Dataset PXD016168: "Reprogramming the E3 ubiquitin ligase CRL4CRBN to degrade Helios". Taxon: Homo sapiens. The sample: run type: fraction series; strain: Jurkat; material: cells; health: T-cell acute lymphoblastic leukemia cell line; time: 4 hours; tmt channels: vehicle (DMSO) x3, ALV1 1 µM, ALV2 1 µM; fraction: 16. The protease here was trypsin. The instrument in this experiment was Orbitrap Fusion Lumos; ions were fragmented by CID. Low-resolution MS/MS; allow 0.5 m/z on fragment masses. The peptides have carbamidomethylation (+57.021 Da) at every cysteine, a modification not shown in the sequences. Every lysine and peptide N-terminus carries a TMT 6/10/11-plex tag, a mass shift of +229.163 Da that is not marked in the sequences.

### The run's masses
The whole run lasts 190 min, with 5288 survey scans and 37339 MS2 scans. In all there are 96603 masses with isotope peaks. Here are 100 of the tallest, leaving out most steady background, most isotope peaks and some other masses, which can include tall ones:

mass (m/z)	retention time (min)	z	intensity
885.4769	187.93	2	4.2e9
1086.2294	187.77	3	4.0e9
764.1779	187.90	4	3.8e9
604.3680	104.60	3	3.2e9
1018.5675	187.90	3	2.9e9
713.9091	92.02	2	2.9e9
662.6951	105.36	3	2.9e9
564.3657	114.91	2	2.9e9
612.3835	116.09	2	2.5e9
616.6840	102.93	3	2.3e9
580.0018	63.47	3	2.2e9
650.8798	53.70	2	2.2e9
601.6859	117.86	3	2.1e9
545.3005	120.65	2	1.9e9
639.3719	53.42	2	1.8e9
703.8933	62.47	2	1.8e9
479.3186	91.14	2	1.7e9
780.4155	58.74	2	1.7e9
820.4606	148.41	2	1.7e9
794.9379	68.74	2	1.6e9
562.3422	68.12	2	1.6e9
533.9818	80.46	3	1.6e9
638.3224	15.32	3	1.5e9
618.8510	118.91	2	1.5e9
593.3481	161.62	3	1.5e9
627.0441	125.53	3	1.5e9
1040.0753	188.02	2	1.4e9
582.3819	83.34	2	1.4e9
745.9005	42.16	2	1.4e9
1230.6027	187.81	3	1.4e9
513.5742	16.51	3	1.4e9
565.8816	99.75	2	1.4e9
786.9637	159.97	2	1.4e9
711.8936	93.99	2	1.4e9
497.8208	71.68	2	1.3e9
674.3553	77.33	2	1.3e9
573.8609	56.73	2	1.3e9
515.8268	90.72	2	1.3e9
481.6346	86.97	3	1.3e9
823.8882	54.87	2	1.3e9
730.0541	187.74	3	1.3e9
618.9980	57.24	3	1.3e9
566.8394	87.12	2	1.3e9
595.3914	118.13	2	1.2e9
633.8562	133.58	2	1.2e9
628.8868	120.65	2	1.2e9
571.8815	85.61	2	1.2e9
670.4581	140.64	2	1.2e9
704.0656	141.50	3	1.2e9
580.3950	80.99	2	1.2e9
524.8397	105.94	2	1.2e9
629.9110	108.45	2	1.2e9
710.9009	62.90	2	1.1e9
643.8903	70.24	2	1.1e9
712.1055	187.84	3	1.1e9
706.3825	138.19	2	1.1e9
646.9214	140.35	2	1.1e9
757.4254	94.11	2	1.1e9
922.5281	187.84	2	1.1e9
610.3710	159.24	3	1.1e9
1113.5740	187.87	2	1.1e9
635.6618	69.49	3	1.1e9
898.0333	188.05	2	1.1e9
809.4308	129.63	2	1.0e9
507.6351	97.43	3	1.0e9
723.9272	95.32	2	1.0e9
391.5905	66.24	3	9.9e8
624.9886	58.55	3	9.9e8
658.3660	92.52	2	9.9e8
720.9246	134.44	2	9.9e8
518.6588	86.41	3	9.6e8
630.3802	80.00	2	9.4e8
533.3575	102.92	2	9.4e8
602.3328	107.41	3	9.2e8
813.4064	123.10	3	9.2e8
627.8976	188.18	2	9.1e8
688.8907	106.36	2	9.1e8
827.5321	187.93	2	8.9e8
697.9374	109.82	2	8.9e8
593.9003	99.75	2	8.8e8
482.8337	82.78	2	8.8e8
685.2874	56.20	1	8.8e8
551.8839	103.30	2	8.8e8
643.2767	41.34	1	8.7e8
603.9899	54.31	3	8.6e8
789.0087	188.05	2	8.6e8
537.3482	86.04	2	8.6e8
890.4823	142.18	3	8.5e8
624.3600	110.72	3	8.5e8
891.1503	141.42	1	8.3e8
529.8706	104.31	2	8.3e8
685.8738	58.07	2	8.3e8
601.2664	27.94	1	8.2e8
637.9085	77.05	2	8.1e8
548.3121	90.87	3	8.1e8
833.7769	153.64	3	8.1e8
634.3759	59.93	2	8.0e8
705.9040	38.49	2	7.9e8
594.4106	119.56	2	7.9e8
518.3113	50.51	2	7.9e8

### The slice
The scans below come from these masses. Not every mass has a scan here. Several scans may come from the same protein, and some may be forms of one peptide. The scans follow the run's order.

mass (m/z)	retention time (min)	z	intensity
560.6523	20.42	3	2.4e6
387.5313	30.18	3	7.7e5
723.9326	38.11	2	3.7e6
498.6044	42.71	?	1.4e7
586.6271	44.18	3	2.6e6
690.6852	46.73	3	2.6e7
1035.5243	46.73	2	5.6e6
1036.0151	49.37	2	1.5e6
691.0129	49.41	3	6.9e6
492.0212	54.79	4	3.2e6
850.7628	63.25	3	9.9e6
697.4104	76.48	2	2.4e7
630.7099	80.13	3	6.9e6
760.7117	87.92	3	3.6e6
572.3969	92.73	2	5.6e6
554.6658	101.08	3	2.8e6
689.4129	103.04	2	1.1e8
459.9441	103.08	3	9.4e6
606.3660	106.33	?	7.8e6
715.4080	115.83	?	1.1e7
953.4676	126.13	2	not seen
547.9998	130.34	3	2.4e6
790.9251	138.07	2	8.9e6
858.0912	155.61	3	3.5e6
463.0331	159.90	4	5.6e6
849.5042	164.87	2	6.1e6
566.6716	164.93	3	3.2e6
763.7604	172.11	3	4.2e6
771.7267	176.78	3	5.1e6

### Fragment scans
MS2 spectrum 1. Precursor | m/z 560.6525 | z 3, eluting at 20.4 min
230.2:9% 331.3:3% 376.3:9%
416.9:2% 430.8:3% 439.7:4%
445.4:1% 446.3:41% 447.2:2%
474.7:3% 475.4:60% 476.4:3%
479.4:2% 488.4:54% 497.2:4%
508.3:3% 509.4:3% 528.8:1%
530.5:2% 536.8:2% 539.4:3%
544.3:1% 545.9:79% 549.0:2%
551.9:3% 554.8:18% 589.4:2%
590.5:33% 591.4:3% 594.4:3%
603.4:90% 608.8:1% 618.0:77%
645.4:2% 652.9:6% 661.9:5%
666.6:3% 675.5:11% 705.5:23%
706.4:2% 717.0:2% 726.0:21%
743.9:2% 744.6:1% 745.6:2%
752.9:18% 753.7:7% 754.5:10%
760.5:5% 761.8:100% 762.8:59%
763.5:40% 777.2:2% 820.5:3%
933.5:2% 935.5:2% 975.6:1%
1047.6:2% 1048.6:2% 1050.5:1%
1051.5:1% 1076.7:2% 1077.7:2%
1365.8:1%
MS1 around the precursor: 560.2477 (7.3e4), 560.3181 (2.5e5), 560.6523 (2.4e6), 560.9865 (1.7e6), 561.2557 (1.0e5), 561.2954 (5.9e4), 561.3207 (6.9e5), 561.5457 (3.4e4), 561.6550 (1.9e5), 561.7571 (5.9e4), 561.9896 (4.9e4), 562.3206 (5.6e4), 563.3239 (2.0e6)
Interpretation: TDGKDDDVK (almost certain, 99%)
Ion assignments:
ion	m/z
b1	331.3
y1	376.3
b4²⁺	430.8
b2	446.3
b2 13C	447.2
y2	475.4
y2 13C	476.4
b5²⁺	488.4
b6-H2O²⁺	536.8
b6²⁺	545.9
precursor-H2O³⁺	554.8
y6²⁺	589.4
y3	590.5
y3 13C	591.4
b7-H2O²⁺	594.4
b7²⁺	603.4
y7²⁺	618.0
b8²⁺	652.9
y8-H2O²⁺	666.6
y8²⁺	675.5
y4	705.5
y4 13C	706.4
y5	820.5
b5	975.6

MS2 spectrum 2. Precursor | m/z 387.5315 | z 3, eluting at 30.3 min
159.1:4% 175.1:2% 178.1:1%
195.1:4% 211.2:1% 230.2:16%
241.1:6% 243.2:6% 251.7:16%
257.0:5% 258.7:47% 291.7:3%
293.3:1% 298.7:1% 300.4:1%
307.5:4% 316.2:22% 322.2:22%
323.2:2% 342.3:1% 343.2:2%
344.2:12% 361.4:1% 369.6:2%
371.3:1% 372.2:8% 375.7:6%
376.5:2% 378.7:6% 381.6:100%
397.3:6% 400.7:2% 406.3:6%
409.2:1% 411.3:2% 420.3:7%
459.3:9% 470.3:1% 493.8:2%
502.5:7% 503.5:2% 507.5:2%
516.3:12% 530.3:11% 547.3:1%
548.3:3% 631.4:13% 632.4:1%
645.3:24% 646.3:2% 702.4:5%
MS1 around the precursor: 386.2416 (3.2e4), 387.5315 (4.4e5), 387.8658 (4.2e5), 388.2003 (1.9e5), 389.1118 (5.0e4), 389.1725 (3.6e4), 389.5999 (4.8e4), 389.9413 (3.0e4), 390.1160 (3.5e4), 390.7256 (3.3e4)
Interpretation: NWN[Deamidated]GHFR (almost certain, 99%)
Ion assignments:
ion	m/z
imm. W	159.1
y3²⁺	230.2
y4²⁺	258.7
y5²⁺ or a1	316.2
y2	322.2
b1	344.2
precursor-H2O³⁺	381.6
b5²⁺	420.3
y3	459.3
y4	516.3
b2	530.3
y5	631.4
y5 13C	632.4
b3	645.3
b3 13C	646.3
b4	702.4

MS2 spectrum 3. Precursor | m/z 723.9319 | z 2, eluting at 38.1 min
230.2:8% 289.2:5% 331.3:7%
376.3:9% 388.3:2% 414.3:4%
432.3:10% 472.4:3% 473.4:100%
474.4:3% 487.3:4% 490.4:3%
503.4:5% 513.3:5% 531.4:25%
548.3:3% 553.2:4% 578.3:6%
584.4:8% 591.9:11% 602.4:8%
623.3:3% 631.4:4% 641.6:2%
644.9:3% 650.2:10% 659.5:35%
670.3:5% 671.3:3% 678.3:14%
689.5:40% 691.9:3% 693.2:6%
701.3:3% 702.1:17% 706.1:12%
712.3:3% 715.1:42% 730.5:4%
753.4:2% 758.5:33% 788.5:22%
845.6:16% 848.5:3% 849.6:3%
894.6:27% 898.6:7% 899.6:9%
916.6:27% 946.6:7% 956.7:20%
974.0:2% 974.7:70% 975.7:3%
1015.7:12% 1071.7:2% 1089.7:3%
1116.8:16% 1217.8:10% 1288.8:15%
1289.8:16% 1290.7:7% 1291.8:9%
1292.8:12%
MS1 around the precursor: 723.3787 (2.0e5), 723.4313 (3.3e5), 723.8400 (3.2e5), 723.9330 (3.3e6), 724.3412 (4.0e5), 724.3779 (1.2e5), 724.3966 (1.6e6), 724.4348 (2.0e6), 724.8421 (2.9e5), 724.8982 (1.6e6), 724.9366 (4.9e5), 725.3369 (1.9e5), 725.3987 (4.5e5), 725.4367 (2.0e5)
Interpretation: TTVQVSEPK (almost certain, 99%)
Ion assignments:
ion	m/z
b1	331.3
y1	376.3
b2-H2O	414.3
b2	432.3
y2	473.4
y2 13C	474.4
a3	503.4
b3-H2O	513.3
b3	531.4
y3-H2O	584.4
y3	602.4
b4-H2O	641.6
b4	659.5
y4	689.5
precursor-H2O²⁺	715.1
a5	730.5
b5	758.5
y5	788.5
b6	845.6
y6-H2O	898.6
y6-NH3	899.6
y6	916.6
b7-H2O	956.7
b7	974.7
b7 13C	975.7
y7	1015.7
b8	1071.7
y8	1116.8

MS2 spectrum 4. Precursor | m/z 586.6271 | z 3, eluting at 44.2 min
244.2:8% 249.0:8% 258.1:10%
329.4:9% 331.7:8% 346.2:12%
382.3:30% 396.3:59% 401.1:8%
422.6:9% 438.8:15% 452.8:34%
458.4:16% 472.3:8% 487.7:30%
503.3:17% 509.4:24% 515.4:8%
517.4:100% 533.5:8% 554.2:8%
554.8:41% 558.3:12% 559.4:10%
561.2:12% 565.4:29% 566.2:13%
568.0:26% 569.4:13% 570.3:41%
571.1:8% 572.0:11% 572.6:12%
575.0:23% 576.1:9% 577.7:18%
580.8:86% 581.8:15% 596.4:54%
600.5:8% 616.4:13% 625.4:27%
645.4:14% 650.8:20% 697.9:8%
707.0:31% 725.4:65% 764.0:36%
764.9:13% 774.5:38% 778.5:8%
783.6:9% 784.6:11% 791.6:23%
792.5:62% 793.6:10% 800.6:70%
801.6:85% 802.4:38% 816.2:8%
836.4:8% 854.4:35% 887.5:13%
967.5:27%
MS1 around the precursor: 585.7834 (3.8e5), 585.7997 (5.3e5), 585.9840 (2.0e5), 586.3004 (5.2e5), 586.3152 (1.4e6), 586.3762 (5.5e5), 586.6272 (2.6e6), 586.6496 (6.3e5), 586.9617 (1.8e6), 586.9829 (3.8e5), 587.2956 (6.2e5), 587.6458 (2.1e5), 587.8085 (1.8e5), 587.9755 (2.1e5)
Interpretation: REFELEESYNGR (almost certain, 99%)
Ion assignments:
ion	m/z
b3²⁺	331.7
y3	346.2
b4²⁺	396.3
b5²⁺	452.8
y4	509.4
b2	515.4
b6²⁺	517.4
precursor-H2O³⁺	580.8
y5	596.4
b8²⁺	625.4
b3-NH3	645.4
b9-H2O²⁺	697.9
b9²⁺	707.0
y6	725.4
b10²⁺	764.0
b11-H2O²⁺	783.6
b4	791.6
b11²⁺	792.5
y7-H2O	836.4
y7	854.4
b5-NH3	887.5
y8	967.5

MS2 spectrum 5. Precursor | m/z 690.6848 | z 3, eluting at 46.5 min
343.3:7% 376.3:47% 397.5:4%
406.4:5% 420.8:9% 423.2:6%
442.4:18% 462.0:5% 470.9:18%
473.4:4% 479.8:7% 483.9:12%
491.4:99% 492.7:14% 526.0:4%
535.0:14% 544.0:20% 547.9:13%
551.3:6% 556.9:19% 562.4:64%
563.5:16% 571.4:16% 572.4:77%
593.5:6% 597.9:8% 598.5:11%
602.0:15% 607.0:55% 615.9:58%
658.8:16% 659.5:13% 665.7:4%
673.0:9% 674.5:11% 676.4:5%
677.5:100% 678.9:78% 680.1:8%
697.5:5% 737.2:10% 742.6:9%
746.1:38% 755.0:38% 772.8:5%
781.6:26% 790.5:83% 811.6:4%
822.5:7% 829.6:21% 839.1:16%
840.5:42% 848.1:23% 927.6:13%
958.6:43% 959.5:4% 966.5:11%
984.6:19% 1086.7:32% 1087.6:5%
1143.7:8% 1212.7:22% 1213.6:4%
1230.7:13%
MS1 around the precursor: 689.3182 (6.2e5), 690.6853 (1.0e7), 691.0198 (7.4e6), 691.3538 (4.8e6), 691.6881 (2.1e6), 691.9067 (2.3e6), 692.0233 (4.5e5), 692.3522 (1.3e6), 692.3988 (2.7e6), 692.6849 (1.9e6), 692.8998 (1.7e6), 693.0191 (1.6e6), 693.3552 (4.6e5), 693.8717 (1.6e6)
Interpretation: IVENGSEQGSYDADK (almost certain, 99%)
Ion assignments:
ion	m/z
b1	343.3
y1	376.3
y5²⁺	420.8
b2	442.4
b7-H2O²⁺	470.9
y2-H2O	473.4
b7²⁺	479.8
y7-H2O²⁺	483.9
y2	491.4
y7²⁺	492.7
b8-H2O²⁺	535.0
b8²⁺	544.0
y8-H2O²⁺	547.9
y8²⁺	556.9
y3	562.4
y3 13C	563.5
b3	571.4
b9²⁺	572.4
b10-H2O²⁺	607.0
b10²⁺	615.9
y4-H2O	659.5
y4	677.5
b11²⁺	697.5
b5	742.6
b12-H2O²⁺	746.1
b12²⁺	755.0
b13-H2O²⁺	781.6
b13²⁺	790.5
b6-H2O	811.6
y5-H2O	822.5
b6	829.6
b14-H2O²⁺	839.1
y5	840.5
b14²⁺	848.1
y6	927.6
b7	958.6
b7 13C	959.5
y7-H2O	966.5
y7	984.6
b8	1086.7
b8 13C	1087.6
b9	1143.7
b10-H2O	1212.7
b10	1230.7

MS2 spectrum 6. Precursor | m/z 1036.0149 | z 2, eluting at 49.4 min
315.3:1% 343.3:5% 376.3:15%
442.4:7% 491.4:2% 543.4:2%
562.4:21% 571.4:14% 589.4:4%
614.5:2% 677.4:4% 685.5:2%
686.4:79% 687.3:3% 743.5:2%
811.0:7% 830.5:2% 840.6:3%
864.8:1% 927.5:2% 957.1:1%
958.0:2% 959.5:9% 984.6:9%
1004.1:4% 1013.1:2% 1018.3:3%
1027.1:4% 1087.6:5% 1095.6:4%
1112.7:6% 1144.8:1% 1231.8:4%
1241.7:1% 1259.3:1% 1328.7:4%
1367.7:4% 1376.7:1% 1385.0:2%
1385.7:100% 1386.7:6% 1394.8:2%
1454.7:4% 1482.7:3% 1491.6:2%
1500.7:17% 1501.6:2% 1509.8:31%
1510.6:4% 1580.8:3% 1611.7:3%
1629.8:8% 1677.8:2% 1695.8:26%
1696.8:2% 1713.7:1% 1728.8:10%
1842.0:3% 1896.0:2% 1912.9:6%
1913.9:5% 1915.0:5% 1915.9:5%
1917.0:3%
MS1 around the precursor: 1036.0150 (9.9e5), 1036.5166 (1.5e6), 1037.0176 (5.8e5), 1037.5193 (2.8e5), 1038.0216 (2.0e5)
Relative to scan 5, the neutral mass is about 0.98 Da heavier. Recurring here: scan 5's b3, y1, y2, y3, y4, y5, y6 and y7.
Interpretation: IVEN[Deamidated]GSEQGSYDADK (almost certain, 98%)
Ion assignments:
ion	m/z
b1	343.3
y1	376.3
b2	442.4
y2	491.4
a3	543.4
y3	562.4
b3	571.4
y4	677.4
b4	686.4
b4 13C	687.3
b5	743.5
b6	830.5
y5	840.6
y6	927.5
b7	959.5
y7	984.6
precursor-H2O²⁺	1027.1
b8	1087.6
y8-NH3	1095.6
y8	1112.7
b10	1231.8
y10	1328.7
y11-H2O	1367.7
b11-H2O	1376.7
y11	1385.7
y11 13C	1386.7
b11	1394.8
y12-H2O	1482.7
b12-H2O	1491.6
y12	1500.7
y12 13C	1501.6
b12	1509.8
b12 13C	1510.6
b13	1580.8
y13-H2O	1611.7
y13	1629.8
b14-H2O	1677.8
b14	1695.8
b14 13C	1696.8
y14	1728.8

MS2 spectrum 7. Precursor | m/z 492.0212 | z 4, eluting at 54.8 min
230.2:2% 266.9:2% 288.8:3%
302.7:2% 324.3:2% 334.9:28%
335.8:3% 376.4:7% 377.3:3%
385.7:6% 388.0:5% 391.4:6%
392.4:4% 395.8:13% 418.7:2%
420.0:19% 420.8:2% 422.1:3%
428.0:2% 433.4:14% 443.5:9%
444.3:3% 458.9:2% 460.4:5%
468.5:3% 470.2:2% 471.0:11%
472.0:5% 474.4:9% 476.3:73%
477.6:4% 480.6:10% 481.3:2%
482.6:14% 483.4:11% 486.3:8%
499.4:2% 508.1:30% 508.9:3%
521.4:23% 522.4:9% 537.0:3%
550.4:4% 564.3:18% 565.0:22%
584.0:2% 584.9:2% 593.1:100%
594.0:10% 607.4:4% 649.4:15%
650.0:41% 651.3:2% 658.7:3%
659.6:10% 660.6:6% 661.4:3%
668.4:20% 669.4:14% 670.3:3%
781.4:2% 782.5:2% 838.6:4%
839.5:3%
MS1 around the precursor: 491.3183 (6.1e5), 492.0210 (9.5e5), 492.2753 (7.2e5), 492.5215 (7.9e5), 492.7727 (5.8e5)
Interpretation: GSFM[Oxidation]LGLETHDRK (almost certain, 99%)
Ion assignments:
ion	m/z
b4²⁺	334.9
y1	376.4
y8³⁺	395.8
b6²⁺	420.0
y9³⁺	433.4
y5²⁺	443.5
b7²⁺	476.3
y10³⁺	482.6
y6²⁺	508.1
b3	521.4
b3 13C	522.4
y7²⁺	564.3
y8²⁺	593.1
y9²⁺	649.4
b4	668.4
b5	781.4
b6	838.6

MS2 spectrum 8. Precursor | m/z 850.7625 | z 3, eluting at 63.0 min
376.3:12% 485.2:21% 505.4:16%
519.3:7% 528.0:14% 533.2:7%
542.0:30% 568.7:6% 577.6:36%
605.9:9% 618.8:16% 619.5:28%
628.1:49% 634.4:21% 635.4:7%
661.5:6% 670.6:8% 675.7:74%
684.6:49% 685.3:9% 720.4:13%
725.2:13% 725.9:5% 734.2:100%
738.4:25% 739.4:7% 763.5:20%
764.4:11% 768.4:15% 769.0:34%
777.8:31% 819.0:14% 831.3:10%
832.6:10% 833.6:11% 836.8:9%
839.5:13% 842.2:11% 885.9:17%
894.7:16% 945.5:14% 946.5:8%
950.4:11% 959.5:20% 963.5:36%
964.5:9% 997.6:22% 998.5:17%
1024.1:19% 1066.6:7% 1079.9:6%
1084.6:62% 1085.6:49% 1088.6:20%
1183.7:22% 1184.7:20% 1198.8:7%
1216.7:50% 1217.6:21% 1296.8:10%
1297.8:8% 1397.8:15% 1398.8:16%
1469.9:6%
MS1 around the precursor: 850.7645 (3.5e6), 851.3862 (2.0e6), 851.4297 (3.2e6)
Interpretation: SQEQENHATLVSFSEEEK (almost certain, 99%)
Ion assignments:
ion	m/z
y1	376.3
y2	505.4
b7²⁺	542.0
b8²⁺	577.6
b9-H2O²⁺	618.8
b9²⁺	628.1
y3	634.4
y3 13C	635.4
b10²⁺	684.6
b11-H2O²⁺	725.2
b11²⁺	734.2
y4	763.5
y4 13C	764.4
b12²⁺	777.8
y5-NH3	833.6
b13-H2O²⁺	842.2
b14²⁺	894.7
b6	945.5
b6 13C	946.5
y6	997.6
y6 13C	998.5
y7-H2O	1066.6
y7	1084.6
y7 13C	1085.6
y8	1183.7
y8 13C	1184.7
y9	1296.8
y9 13C	1297.8
y10	1397.8

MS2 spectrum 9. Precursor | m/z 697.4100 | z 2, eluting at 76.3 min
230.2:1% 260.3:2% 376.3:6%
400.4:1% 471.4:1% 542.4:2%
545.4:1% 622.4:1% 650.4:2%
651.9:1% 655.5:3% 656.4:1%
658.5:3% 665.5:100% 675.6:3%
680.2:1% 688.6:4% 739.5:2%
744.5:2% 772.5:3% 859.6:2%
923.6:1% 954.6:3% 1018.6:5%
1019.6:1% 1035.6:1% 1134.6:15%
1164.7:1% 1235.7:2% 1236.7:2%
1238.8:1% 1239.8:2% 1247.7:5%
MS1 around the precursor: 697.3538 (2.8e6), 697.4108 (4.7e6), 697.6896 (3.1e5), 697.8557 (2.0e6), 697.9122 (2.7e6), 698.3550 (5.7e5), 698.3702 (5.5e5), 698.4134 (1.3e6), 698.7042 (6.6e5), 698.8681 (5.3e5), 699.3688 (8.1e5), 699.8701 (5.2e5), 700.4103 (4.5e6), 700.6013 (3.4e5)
Interpretation: GLAAITM[Oxidation]DK (highly likely, 90%)
Ion assignments:
ion	m/z
y1	376.3
b2	400.4
b3	471.4
b4	542.4
b5	655.5
b5 13C	656.4
precursor-H2O²⁺	688.6
b8	1018.6
b8 13C	1019.6

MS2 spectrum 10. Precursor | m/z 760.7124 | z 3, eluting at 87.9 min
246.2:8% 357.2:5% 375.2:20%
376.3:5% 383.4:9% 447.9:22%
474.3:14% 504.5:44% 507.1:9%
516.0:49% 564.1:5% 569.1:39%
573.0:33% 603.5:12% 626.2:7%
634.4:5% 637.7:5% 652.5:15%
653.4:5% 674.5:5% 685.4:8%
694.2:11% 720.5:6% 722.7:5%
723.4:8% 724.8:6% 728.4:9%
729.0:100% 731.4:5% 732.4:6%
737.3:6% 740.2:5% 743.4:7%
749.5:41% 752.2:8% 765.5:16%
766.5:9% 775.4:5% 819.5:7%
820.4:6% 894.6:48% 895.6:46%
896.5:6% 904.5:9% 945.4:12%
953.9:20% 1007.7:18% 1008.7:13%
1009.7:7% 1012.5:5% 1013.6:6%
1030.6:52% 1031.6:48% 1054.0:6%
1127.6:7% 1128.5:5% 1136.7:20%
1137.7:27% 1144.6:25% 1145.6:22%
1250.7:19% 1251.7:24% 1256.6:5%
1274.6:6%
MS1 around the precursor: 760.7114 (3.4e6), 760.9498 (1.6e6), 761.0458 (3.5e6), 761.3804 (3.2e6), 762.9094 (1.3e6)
Interpretation: GTYTIELENPNSEEVEAR (almost certain, 99%)
Ion assignments:
ion	m/z
y2	246.2
y3-H2O	357.2
y3	375.2
y3 13C	376.3
b5²⁺	383.4
b6²⁺	447.9
y4	474.3
b7²⁺	504.5
y9²⁺	516.0
b8²⁺	569.1
y10²⁺	573.0
y5	603.5
b4-H2O	634.4
b4	652.5
b4 13C	653.4
b10²⁺	674.5
y12²⁺	694.2
b11²⁺	731.4
y6	732.4
y13-H2O²⁺	749.5
b5	765.5
b5 13C	766.5
y7	819.5
b6	894.6
b15²⁺	953.9
b7	1007.7
b7 13C	1008.7
y9-H2O	1012.5
y9-NH3	1013.6
y9	1030.6
y10-NH3	1127.6
y10-NH3 13C	1128.5
b8	1136.7
y10	1144.6
y10 13C	1145.6
b9	1250.7
y11-NH3	1256.6

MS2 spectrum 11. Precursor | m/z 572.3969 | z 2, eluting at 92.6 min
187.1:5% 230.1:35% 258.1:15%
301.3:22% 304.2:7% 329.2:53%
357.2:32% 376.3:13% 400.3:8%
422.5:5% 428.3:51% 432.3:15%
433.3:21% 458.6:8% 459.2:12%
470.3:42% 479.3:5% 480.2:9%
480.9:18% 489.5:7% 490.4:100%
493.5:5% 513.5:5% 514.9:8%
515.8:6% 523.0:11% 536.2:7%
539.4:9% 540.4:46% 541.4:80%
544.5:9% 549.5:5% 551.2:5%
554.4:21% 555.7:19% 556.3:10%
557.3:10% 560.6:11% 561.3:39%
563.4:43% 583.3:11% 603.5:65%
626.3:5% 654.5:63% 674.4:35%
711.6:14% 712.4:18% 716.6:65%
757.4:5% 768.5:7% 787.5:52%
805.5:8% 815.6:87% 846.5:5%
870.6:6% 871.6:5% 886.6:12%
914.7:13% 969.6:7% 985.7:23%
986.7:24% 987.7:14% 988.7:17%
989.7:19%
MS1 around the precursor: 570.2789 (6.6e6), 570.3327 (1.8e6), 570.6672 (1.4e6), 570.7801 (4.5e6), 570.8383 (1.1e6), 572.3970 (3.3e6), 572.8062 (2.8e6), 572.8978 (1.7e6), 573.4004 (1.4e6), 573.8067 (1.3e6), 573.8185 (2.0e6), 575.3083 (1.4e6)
Interpretation: VVLIGGK (almost certain, 99%)
Ion assignments:
ion	m/z
a1	301.3
b1	329.2
y1	376.3
a2	400.3
b2	428.3
y2	433.3
y3	490.4
a3	513.5
b3	541.4
precursor-H2O²⁺	563.4
y4	603.5
b4	654.5
b5	711.6
y5	716.6
b6	768.5
y6	815.6

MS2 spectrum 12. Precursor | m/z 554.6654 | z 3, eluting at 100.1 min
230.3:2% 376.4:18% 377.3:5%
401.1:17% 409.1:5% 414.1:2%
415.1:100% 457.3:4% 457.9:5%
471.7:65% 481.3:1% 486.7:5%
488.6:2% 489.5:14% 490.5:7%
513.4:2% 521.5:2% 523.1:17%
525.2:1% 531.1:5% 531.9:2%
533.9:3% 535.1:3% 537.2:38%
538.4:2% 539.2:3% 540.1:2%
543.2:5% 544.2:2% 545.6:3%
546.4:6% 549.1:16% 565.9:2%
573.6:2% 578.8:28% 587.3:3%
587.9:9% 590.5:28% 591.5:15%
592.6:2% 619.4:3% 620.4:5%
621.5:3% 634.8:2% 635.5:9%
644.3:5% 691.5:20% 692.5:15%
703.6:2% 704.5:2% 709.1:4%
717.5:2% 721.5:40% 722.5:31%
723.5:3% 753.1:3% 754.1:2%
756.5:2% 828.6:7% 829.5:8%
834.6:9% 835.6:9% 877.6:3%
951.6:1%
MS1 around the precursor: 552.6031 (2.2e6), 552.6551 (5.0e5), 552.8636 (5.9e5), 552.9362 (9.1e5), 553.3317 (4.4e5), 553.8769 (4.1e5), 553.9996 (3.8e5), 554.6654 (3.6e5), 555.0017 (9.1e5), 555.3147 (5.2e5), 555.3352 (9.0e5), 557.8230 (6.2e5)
Interpretation: QYVAHIMTLK (almost certain, 99%)
Ion assignments:
ion	m/z
y1	376.4
y1 13C	377.3
b5²⁺	415.1
b6²⁺	471.7
y2	489.5
b7²⁺	537.2
precursor-H2O³⁺	549.1
b8-H2O²⁺ or b8-NH3²⁺	578.8
y3	590.5
b3	620.4
b4	691.5
y4-H2O	703.6
y4	721.5
b5	828.6
y5	834.6

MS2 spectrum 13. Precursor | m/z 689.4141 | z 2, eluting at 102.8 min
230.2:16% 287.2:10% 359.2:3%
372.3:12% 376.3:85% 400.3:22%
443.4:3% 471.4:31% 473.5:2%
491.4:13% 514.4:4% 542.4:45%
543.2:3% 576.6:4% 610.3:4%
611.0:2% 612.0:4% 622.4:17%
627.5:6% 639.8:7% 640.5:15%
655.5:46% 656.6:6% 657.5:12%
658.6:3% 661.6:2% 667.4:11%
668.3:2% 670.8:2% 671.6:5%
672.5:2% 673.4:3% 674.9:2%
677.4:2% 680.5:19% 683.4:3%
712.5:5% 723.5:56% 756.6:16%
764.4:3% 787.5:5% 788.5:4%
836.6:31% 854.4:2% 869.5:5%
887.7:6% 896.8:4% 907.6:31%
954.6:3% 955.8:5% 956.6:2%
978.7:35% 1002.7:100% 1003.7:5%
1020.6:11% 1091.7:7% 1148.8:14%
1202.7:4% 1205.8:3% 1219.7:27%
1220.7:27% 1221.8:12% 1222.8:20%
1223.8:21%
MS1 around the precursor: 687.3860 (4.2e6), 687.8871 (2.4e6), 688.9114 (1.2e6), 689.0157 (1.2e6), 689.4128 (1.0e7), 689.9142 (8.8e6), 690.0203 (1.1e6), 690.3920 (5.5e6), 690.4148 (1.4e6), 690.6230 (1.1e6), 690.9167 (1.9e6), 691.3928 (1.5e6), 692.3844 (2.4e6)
Against scan 9, the neutral mass is about 15.99 Da lighter. Shared peaks include that scan's b2, b3, b4, b5 and y1. Moved by the same mass: that scan's b8 to 1002.7.
Interpretation: GLAAITMDK (almost certain, 99%)
Ion assignments:
ion	m/z
b1	287.2
a2	372.3
y1	376.3
b2	400.3
a3	443.4
b3	471.4
y2	491.4
a4	514.4
b4	542.4
b4 13C	543.2
y3	622.4
a5	627.5
b5	655.5
b5 13C	656.6
precursor-H2O²⁺	680.5
y4	723.5
b6	756.6
y5	836.6
b7-H2O	869.5
b7	887.7
y6	907.6
y7	978.7
b8	1002.7
b8 13C	1003.7
y8	1091.7

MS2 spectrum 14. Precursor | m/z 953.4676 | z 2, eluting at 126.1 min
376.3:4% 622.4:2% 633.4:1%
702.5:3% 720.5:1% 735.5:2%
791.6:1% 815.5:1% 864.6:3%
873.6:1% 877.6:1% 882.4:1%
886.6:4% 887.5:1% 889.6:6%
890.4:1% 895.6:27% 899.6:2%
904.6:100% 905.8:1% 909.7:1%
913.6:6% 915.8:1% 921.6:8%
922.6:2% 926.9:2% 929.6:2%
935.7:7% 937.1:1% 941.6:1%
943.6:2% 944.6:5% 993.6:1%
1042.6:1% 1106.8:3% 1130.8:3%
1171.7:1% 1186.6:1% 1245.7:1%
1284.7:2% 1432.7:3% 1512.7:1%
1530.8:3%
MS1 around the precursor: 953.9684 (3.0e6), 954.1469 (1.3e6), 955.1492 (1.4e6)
Interpretation: TTNSS[Phospho]LEEIMDK (more likely than not, 65%) / TTNS[Phospho]SLEEIMDK (less likely, 15%) / TT[Phospho]NSSLEEIMDK (less likely, 5%) / T[Phospho]TNSSLEEIMDK (less likely, 5%)
Localization is not certain.
Ion assignments under the best match:
ion	m/z
y1	376.3
y3	622.4
b5-H3PO4	702.5
y4	735.5
b6-H3PO4	815.5
y5	864.6
b6-H2O	895.6
precursor-H3PO4²⁺	904.6
b6	913.6
b7-H3PO4	944.6
y7	1106.8
b9-H3PO4	1186.6
b9	1284.7
b11-H3PO4	1432.7
b11	1530.8

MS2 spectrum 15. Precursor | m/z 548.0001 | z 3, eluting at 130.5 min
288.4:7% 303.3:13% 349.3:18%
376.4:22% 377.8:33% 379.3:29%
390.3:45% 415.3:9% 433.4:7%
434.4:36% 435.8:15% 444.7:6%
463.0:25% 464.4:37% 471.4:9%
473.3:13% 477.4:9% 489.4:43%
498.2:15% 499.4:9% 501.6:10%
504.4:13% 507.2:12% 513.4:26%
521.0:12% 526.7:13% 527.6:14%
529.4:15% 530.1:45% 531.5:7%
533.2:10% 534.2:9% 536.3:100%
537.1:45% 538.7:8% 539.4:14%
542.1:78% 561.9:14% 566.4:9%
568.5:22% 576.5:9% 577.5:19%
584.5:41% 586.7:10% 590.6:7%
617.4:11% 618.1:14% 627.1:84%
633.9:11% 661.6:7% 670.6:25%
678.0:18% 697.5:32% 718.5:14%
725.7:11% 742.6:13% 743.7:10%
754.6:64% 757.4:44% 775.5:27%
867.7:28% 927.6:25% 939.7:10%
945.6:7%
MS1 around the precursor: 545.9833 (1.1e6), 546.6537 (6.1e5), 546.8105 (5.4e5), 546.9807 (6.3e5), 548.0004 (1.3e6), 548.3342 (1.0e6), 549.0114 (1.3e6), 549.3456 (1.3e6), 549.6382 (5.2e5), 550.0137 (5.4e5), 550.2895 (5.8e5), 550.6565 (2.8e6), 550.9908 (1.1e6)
Interpretation: IQIIGLGTQVSQR (almost certain, 99%)
Ion assignments:
ion	m/z
y2	303.3
y3	390.3
b6²⁺	434.4
y8²⁺	444.7
b7²⁺	463.0
b2	471.4
y9²⁺	473.3
y4	489.4
b8²⁺	513.4
y10²⁺	530.1
precursor-H2O³⁺	542.1
b3-H2O	566.4
b9-H2O²⁺	568.5
b9²⁺ or y11-H2O²⁺	577.5
b3	584.5
y11²⁺	586.7
y5	617.4
b10²⁺	627.1
b11-H2O²⁺	661.6
b11²⁺	670.6
b4	697.5
y6	718.5
b12-H2O²⁺	725.7
b5	754.6
y7	775.5
b6	867.7
y9	945.6

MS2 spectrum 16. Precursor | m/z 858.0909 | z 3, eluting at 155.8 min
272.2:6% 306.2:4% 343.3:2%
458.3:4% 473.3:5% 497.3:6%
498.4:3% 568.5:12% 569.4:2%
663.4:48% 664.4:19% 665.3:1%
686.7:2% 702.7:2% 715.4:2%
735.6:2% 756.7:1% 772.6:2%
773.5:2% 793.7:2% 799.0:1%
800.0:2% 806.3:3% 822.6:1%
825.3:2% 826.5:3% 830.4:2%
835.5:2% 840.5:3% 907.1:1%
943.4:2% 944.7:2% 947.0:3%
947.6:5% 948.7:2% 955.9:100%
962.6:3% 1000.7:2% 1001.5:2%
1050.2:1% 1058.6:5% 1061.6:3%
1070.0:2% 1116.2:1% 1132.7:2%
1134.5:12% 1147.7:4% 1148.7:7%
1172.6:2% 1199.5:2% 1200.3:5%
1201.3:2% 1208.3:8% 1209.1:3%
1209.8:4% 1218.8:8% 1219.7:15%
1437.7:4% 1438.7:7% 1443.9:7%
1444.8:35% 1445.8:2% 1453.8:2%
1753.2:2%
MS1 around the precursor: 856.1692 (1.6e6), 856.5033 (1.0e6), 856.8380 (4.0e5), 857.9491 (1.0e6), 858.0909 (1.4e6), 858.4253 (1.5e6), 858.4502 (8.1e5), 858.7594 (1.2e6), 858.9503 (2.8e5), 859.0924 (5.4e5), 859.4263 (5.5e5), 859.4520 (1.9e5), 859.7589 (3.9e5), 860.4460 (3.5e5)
Interpretation: LDNNFEVNFDKDPMEMR (almost certain, 99%)
Ion assignments:
ion	m/z
y2	306.2
b2	458.3
y7²⁺	568.5
y5	663.4
y5 13C	664.4
b12²⁺	955.9
b6	962.6
b7	1061.6
b15²⁺	1134.5
b16²⁺	1199.5
b10	1437.7

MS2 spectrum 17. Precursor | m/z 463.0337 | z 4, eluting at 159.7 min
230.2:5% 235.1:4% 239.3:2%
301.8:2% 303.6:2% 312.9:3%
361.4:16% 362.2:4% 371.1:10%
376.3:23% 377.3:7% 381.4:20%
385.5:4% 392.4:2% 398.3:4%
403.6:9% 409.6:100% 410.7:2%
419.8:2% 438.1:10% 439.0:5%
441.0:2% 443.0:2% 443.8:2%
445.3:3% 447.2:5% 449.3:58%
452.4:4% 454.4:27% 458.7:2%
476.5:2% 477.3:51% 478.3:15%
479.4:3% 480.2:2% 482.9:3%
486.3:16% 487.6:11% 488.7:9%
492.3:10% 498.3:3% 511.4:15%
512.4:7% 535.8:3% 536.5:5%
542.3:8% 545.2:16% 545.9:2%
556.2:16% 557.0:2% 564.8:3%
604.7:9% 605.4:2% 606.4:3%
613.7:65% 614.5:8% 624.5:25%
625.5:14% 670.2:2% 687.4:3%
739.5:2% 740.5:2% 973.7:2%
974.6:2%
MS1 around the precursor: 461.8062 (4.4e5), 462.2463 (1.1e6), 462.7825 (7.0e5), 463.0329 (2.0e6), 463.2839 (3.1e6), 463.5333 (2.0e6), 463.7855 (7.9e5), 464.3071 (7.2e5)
Interpretation: PALLHLVHDFTK (almost certain, 99%)
Ion assignments:
ion	m/z
b8³⁺	371.1
y1	376.3
y1 13C	377.3
b5²⁺	381.4
b2	398.3
y8³⁺ or b9³⁺	409.6
b6²⁺	438.1
y2	477.3
y2 13C	478.3
b7²⁺	487.6
b11³⁺	492.3
b3	511.4
y7²⁺	545.2
b8²⁺	556.2
y8²⁺ or b9²⁺	613.7
y3 or b4	624.5
y4	739.5
b7	973.7

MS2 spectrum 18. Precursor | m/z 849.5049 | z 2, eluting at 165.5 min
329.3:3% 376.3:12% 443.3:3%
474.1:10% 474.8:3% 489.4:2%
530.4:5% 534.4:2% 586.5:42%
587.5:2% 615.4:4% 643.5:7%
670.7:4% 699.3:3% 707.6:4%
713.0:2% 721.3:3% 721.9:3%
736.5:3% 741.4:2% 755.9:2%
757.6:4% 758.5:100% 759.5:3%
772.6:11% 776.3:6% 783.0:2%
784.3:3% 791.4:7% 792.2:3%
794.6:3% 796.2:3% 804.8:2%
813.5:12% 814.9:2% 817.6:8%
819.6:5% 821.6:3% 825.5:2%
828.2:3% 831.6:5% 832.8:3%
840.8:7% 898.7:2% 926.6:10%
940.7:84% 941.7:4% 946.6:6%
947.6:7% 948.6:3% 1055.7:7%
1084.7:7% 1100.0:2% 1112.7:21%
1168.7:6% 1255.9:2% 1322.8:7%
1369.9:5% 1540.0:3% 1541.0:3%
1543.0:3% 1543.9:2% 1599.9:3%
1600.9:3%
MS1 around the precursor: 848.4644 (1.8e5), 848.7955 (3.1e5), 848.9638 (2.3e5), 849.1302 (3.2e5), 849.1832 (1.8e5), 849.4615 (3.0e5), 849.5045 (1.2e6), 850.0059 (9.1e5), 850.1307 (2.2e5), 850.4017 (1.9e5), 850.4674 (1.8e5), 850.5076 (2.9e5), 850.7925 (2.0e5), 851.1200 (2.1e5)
Interpretation: VNSLDPAWPIK (almost certain, 99%)
Ion assignments:
ion	m/z
b1	329.3
y1	376.3
b2	443.3
y2	489.4
b3	530.4
y3	586.5
y3 13C	587.5
a4	615.4
b4	643.5
b5-NH3	741.4
b5	758.5
b5 13C	759.5
y4	772.6
b7	926.6
y6	940.7
y6 13C	941.7
y7	1055.7
a8	1084.7
b8	1112.7
y8	1168.7
y9	1255.9
b10	1322.8
y10	1369.9

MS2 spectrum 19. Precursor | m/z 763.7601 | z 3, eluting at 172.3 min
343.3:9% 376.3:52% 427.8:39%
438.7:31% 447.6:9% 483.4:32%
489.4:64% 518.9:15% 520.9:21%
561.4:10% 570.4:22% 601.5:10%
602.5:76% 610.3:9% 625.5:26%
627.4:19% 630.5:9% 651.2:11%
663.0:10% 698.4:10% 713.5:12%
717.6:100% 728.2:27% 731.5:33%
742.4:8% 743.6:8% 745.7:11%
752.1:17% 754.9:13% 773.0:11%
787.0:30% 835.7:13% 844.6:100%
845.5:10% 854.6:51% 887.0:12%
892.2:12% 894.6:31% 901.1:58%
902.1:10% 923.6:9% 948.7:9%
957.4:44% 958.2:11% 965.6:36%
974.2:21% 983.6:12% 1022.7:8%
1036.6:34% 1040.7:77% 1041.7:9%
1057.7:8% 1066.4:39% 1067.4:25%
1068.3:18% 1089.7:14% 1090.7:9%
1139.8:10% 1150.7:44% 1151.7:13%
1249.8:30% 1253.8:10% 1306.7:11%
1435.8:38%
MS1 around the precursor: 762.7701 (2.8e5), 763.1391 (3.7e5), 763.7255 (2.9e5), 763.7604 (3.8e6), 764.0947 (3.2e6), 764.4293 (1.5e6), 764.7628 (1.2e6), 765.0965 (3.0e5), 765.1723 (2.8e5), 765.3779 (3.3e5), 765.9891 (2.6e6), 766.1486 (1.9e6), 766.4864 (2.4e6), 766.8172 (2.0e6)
Interpretation: LTWTYAANVGEHDLLK (almost certain, 99%)
Ion assignments:
ion	m/z
b1	343.3
y1	376.3
y5²⁺	427.8
y2	489.4
y7²⁺	520.9
y8-H2O²⁺	561.4
y8²⁺	570.4
y3	602.5
b9²⁺	625.5
y9²⁺	627.4
b3	630.5
y10²⁺	663.0
y11²⁺	698.4
b4-H2O	713.5
y4	717.6
b4	731.5
b12²⁺	787.0
b13-H2O²⁺	835.7
b13²⁺	844.6
y5	854.6
b14-H2O²⁺	892.2
b5	894.6
b14²⁺	901.1
y14²⁺	923.6
b15-H2O²⁺	948.7
b15²⁺	957.4
b6	965.6
y15²⁺	974.2
y6	983.6
y7-H2O	1022.7
b7	1036.6
y7	1040.7
y7 13C	1041.7
y8	1139.8
b8	1150.7
b8 13C	1151.7
b9	1249.8
y9	1253.8
b10	1306.7
b11	1435.8

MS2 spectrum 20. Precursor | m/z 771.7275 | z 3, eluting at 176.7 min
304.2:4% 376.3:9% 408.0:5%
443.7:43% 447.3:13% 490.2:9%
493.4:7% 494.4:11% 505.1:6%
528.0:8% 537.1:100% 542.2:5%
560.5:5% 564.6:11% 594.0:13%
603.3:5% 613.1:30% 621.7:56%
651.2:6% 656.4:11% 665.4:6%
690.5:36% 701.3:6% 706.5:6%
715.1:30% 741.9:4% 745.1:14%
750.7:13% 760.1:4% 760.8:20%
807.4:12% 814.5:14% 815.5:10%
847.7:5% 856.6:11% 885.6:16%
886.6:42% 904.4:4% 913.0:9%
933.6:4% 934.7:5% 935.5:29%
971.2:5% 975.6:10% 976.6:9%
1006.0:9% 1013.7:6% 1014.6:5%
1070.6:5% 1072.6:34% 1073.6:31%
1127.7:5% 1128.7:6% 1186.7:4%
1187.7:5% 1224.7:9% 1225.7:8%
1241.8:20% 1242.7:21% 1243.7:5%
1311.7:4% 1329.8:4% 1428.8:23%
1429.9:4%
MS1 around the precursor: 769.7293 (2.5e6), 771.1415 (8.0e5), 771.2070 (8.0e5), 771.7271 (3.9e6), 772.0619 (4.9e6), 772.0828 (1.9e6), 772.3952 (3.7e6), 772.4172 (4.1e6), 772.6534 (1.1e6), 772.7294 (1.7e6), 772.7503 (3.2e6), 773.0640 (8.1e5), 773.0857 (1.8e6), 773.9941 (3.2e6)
Interpretation: VADWLAQNNPPQM[Oxidation]LWER (almost certain, 99%)
Ion assignments:
ion	m/z
y2	304.2
y3	490.2
y8-H2O²⁺	528.0
y8²⁺	537.1
b8²⁺	564.6
y9²⁺	594.0
y4	603.3
b9²⁺	621.7
y10²⁺	651.2
y11²⁺	715.1
y12²⁺	750.7
b5	814.5
b6	885.6
y7	975.6
b15²⁺	1006.0
b7	1013.7
y8	1072.6
b8	1127.7
y9	1186.7
b9-NH3	1224.7
b9-NH3 13C	1225.7
b9	1241.8
y11	1428.8
y11 13C	1429.9

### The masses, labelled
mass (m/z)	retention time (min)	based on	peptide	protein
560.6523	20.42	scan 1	TDGKDDDVK	PCF11
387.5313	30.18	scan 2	NWN[Deamidated]GHFR	VPS13C
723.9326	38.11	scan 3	TTVQVSEPK	SHQ1
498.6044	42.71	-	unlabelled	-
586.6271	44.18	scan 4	REFELEESYNGR	FKBP15
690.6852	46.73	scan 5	IVENGSEQGSYDADK	SHQ1
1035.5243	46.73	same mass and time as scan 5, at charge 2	IVENGSEQGSYDADK	SHQ1
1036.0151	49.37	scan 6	IVEN[Deamidated]GSEQGSYDADK	SHQ1
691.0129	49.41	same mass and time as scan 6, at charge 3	IVEN[Deamidated]GSEQGSYDADK	SHQ1
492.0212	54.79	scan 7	GSFM[Oxidation]LGLETHDRK	COPS5
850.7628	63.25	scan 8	SQEQENHATLVSFSEEEK	SHQ1
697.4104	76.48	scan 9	GLAAITM[Oxidation]DK	VPS13C
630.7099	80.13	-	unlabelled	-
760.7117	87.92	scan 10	GTYTIELENPNSEEVEAR	CEP170
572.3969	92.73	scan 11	VVLIGGK	HNRNPK
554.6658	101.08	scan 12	QYVAHIMTLK	VPS13C
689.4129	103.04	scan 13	GLAAITMDK	VPS13C
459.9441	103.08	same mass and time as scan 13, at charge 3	GLAAITMDK	VPS13C
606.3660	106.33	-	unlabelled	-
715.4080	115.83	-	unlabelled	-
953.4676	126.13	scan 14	TTNSS[Phospho]LEEIMDK (site uncertain)	VPS13C
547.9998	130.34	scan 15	IQIIGLGTQVSQR	VPS13C
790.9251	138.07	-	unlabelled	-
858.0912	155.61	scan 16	LDNNFEVNFDKDPMEMR	VPS13C
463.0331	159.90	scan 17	PALLHLVHDFTK	SLC12A2
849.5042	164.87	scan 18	VNSLDPAWPIK	PCF11
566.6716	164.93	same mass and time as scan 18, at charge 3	VNSLDPAWPIK	PCF11
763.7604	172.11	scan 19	LTWTYAANVGEHDLLK	VPS13C
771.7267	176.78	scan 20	VADWLAQNNPPQM[Oxidation]LWER	CEP170

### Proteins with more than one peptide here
- Scans 1 and 18: 2 peptides of Pre-mRNA cleavage complex 2 protein Pcf11 (PCF11, O94913). These scans cover residues 138-148 and 412-420 of its 1555 residues.
- Scans 2, 9, 12, 13, 14, 15, 16 and 19: 7 peptides of Intermembrane lipid transfer protein VPS13C (VPS13C, Q709C8). These scans cover residues 526-535, 555-567, 733-744, 2722-2728, 3020-3035, 3156-3172 and 3488-3496 of its 3753 residues.
- Scans 3, 5, 6 and 8: 3 peptides of Protein SHQ1 homolog (SHQ1, Q6PI26). These scans cover residues 55-69, 233-250 and 548-556 of its 577 residues.
- Scans 10 and 20: 2 peptides of Centrosomal protein of 170 kDa (CEP170, Q5SW79). These scans cover residues 333-349 and 500-517 of its 1584 residues.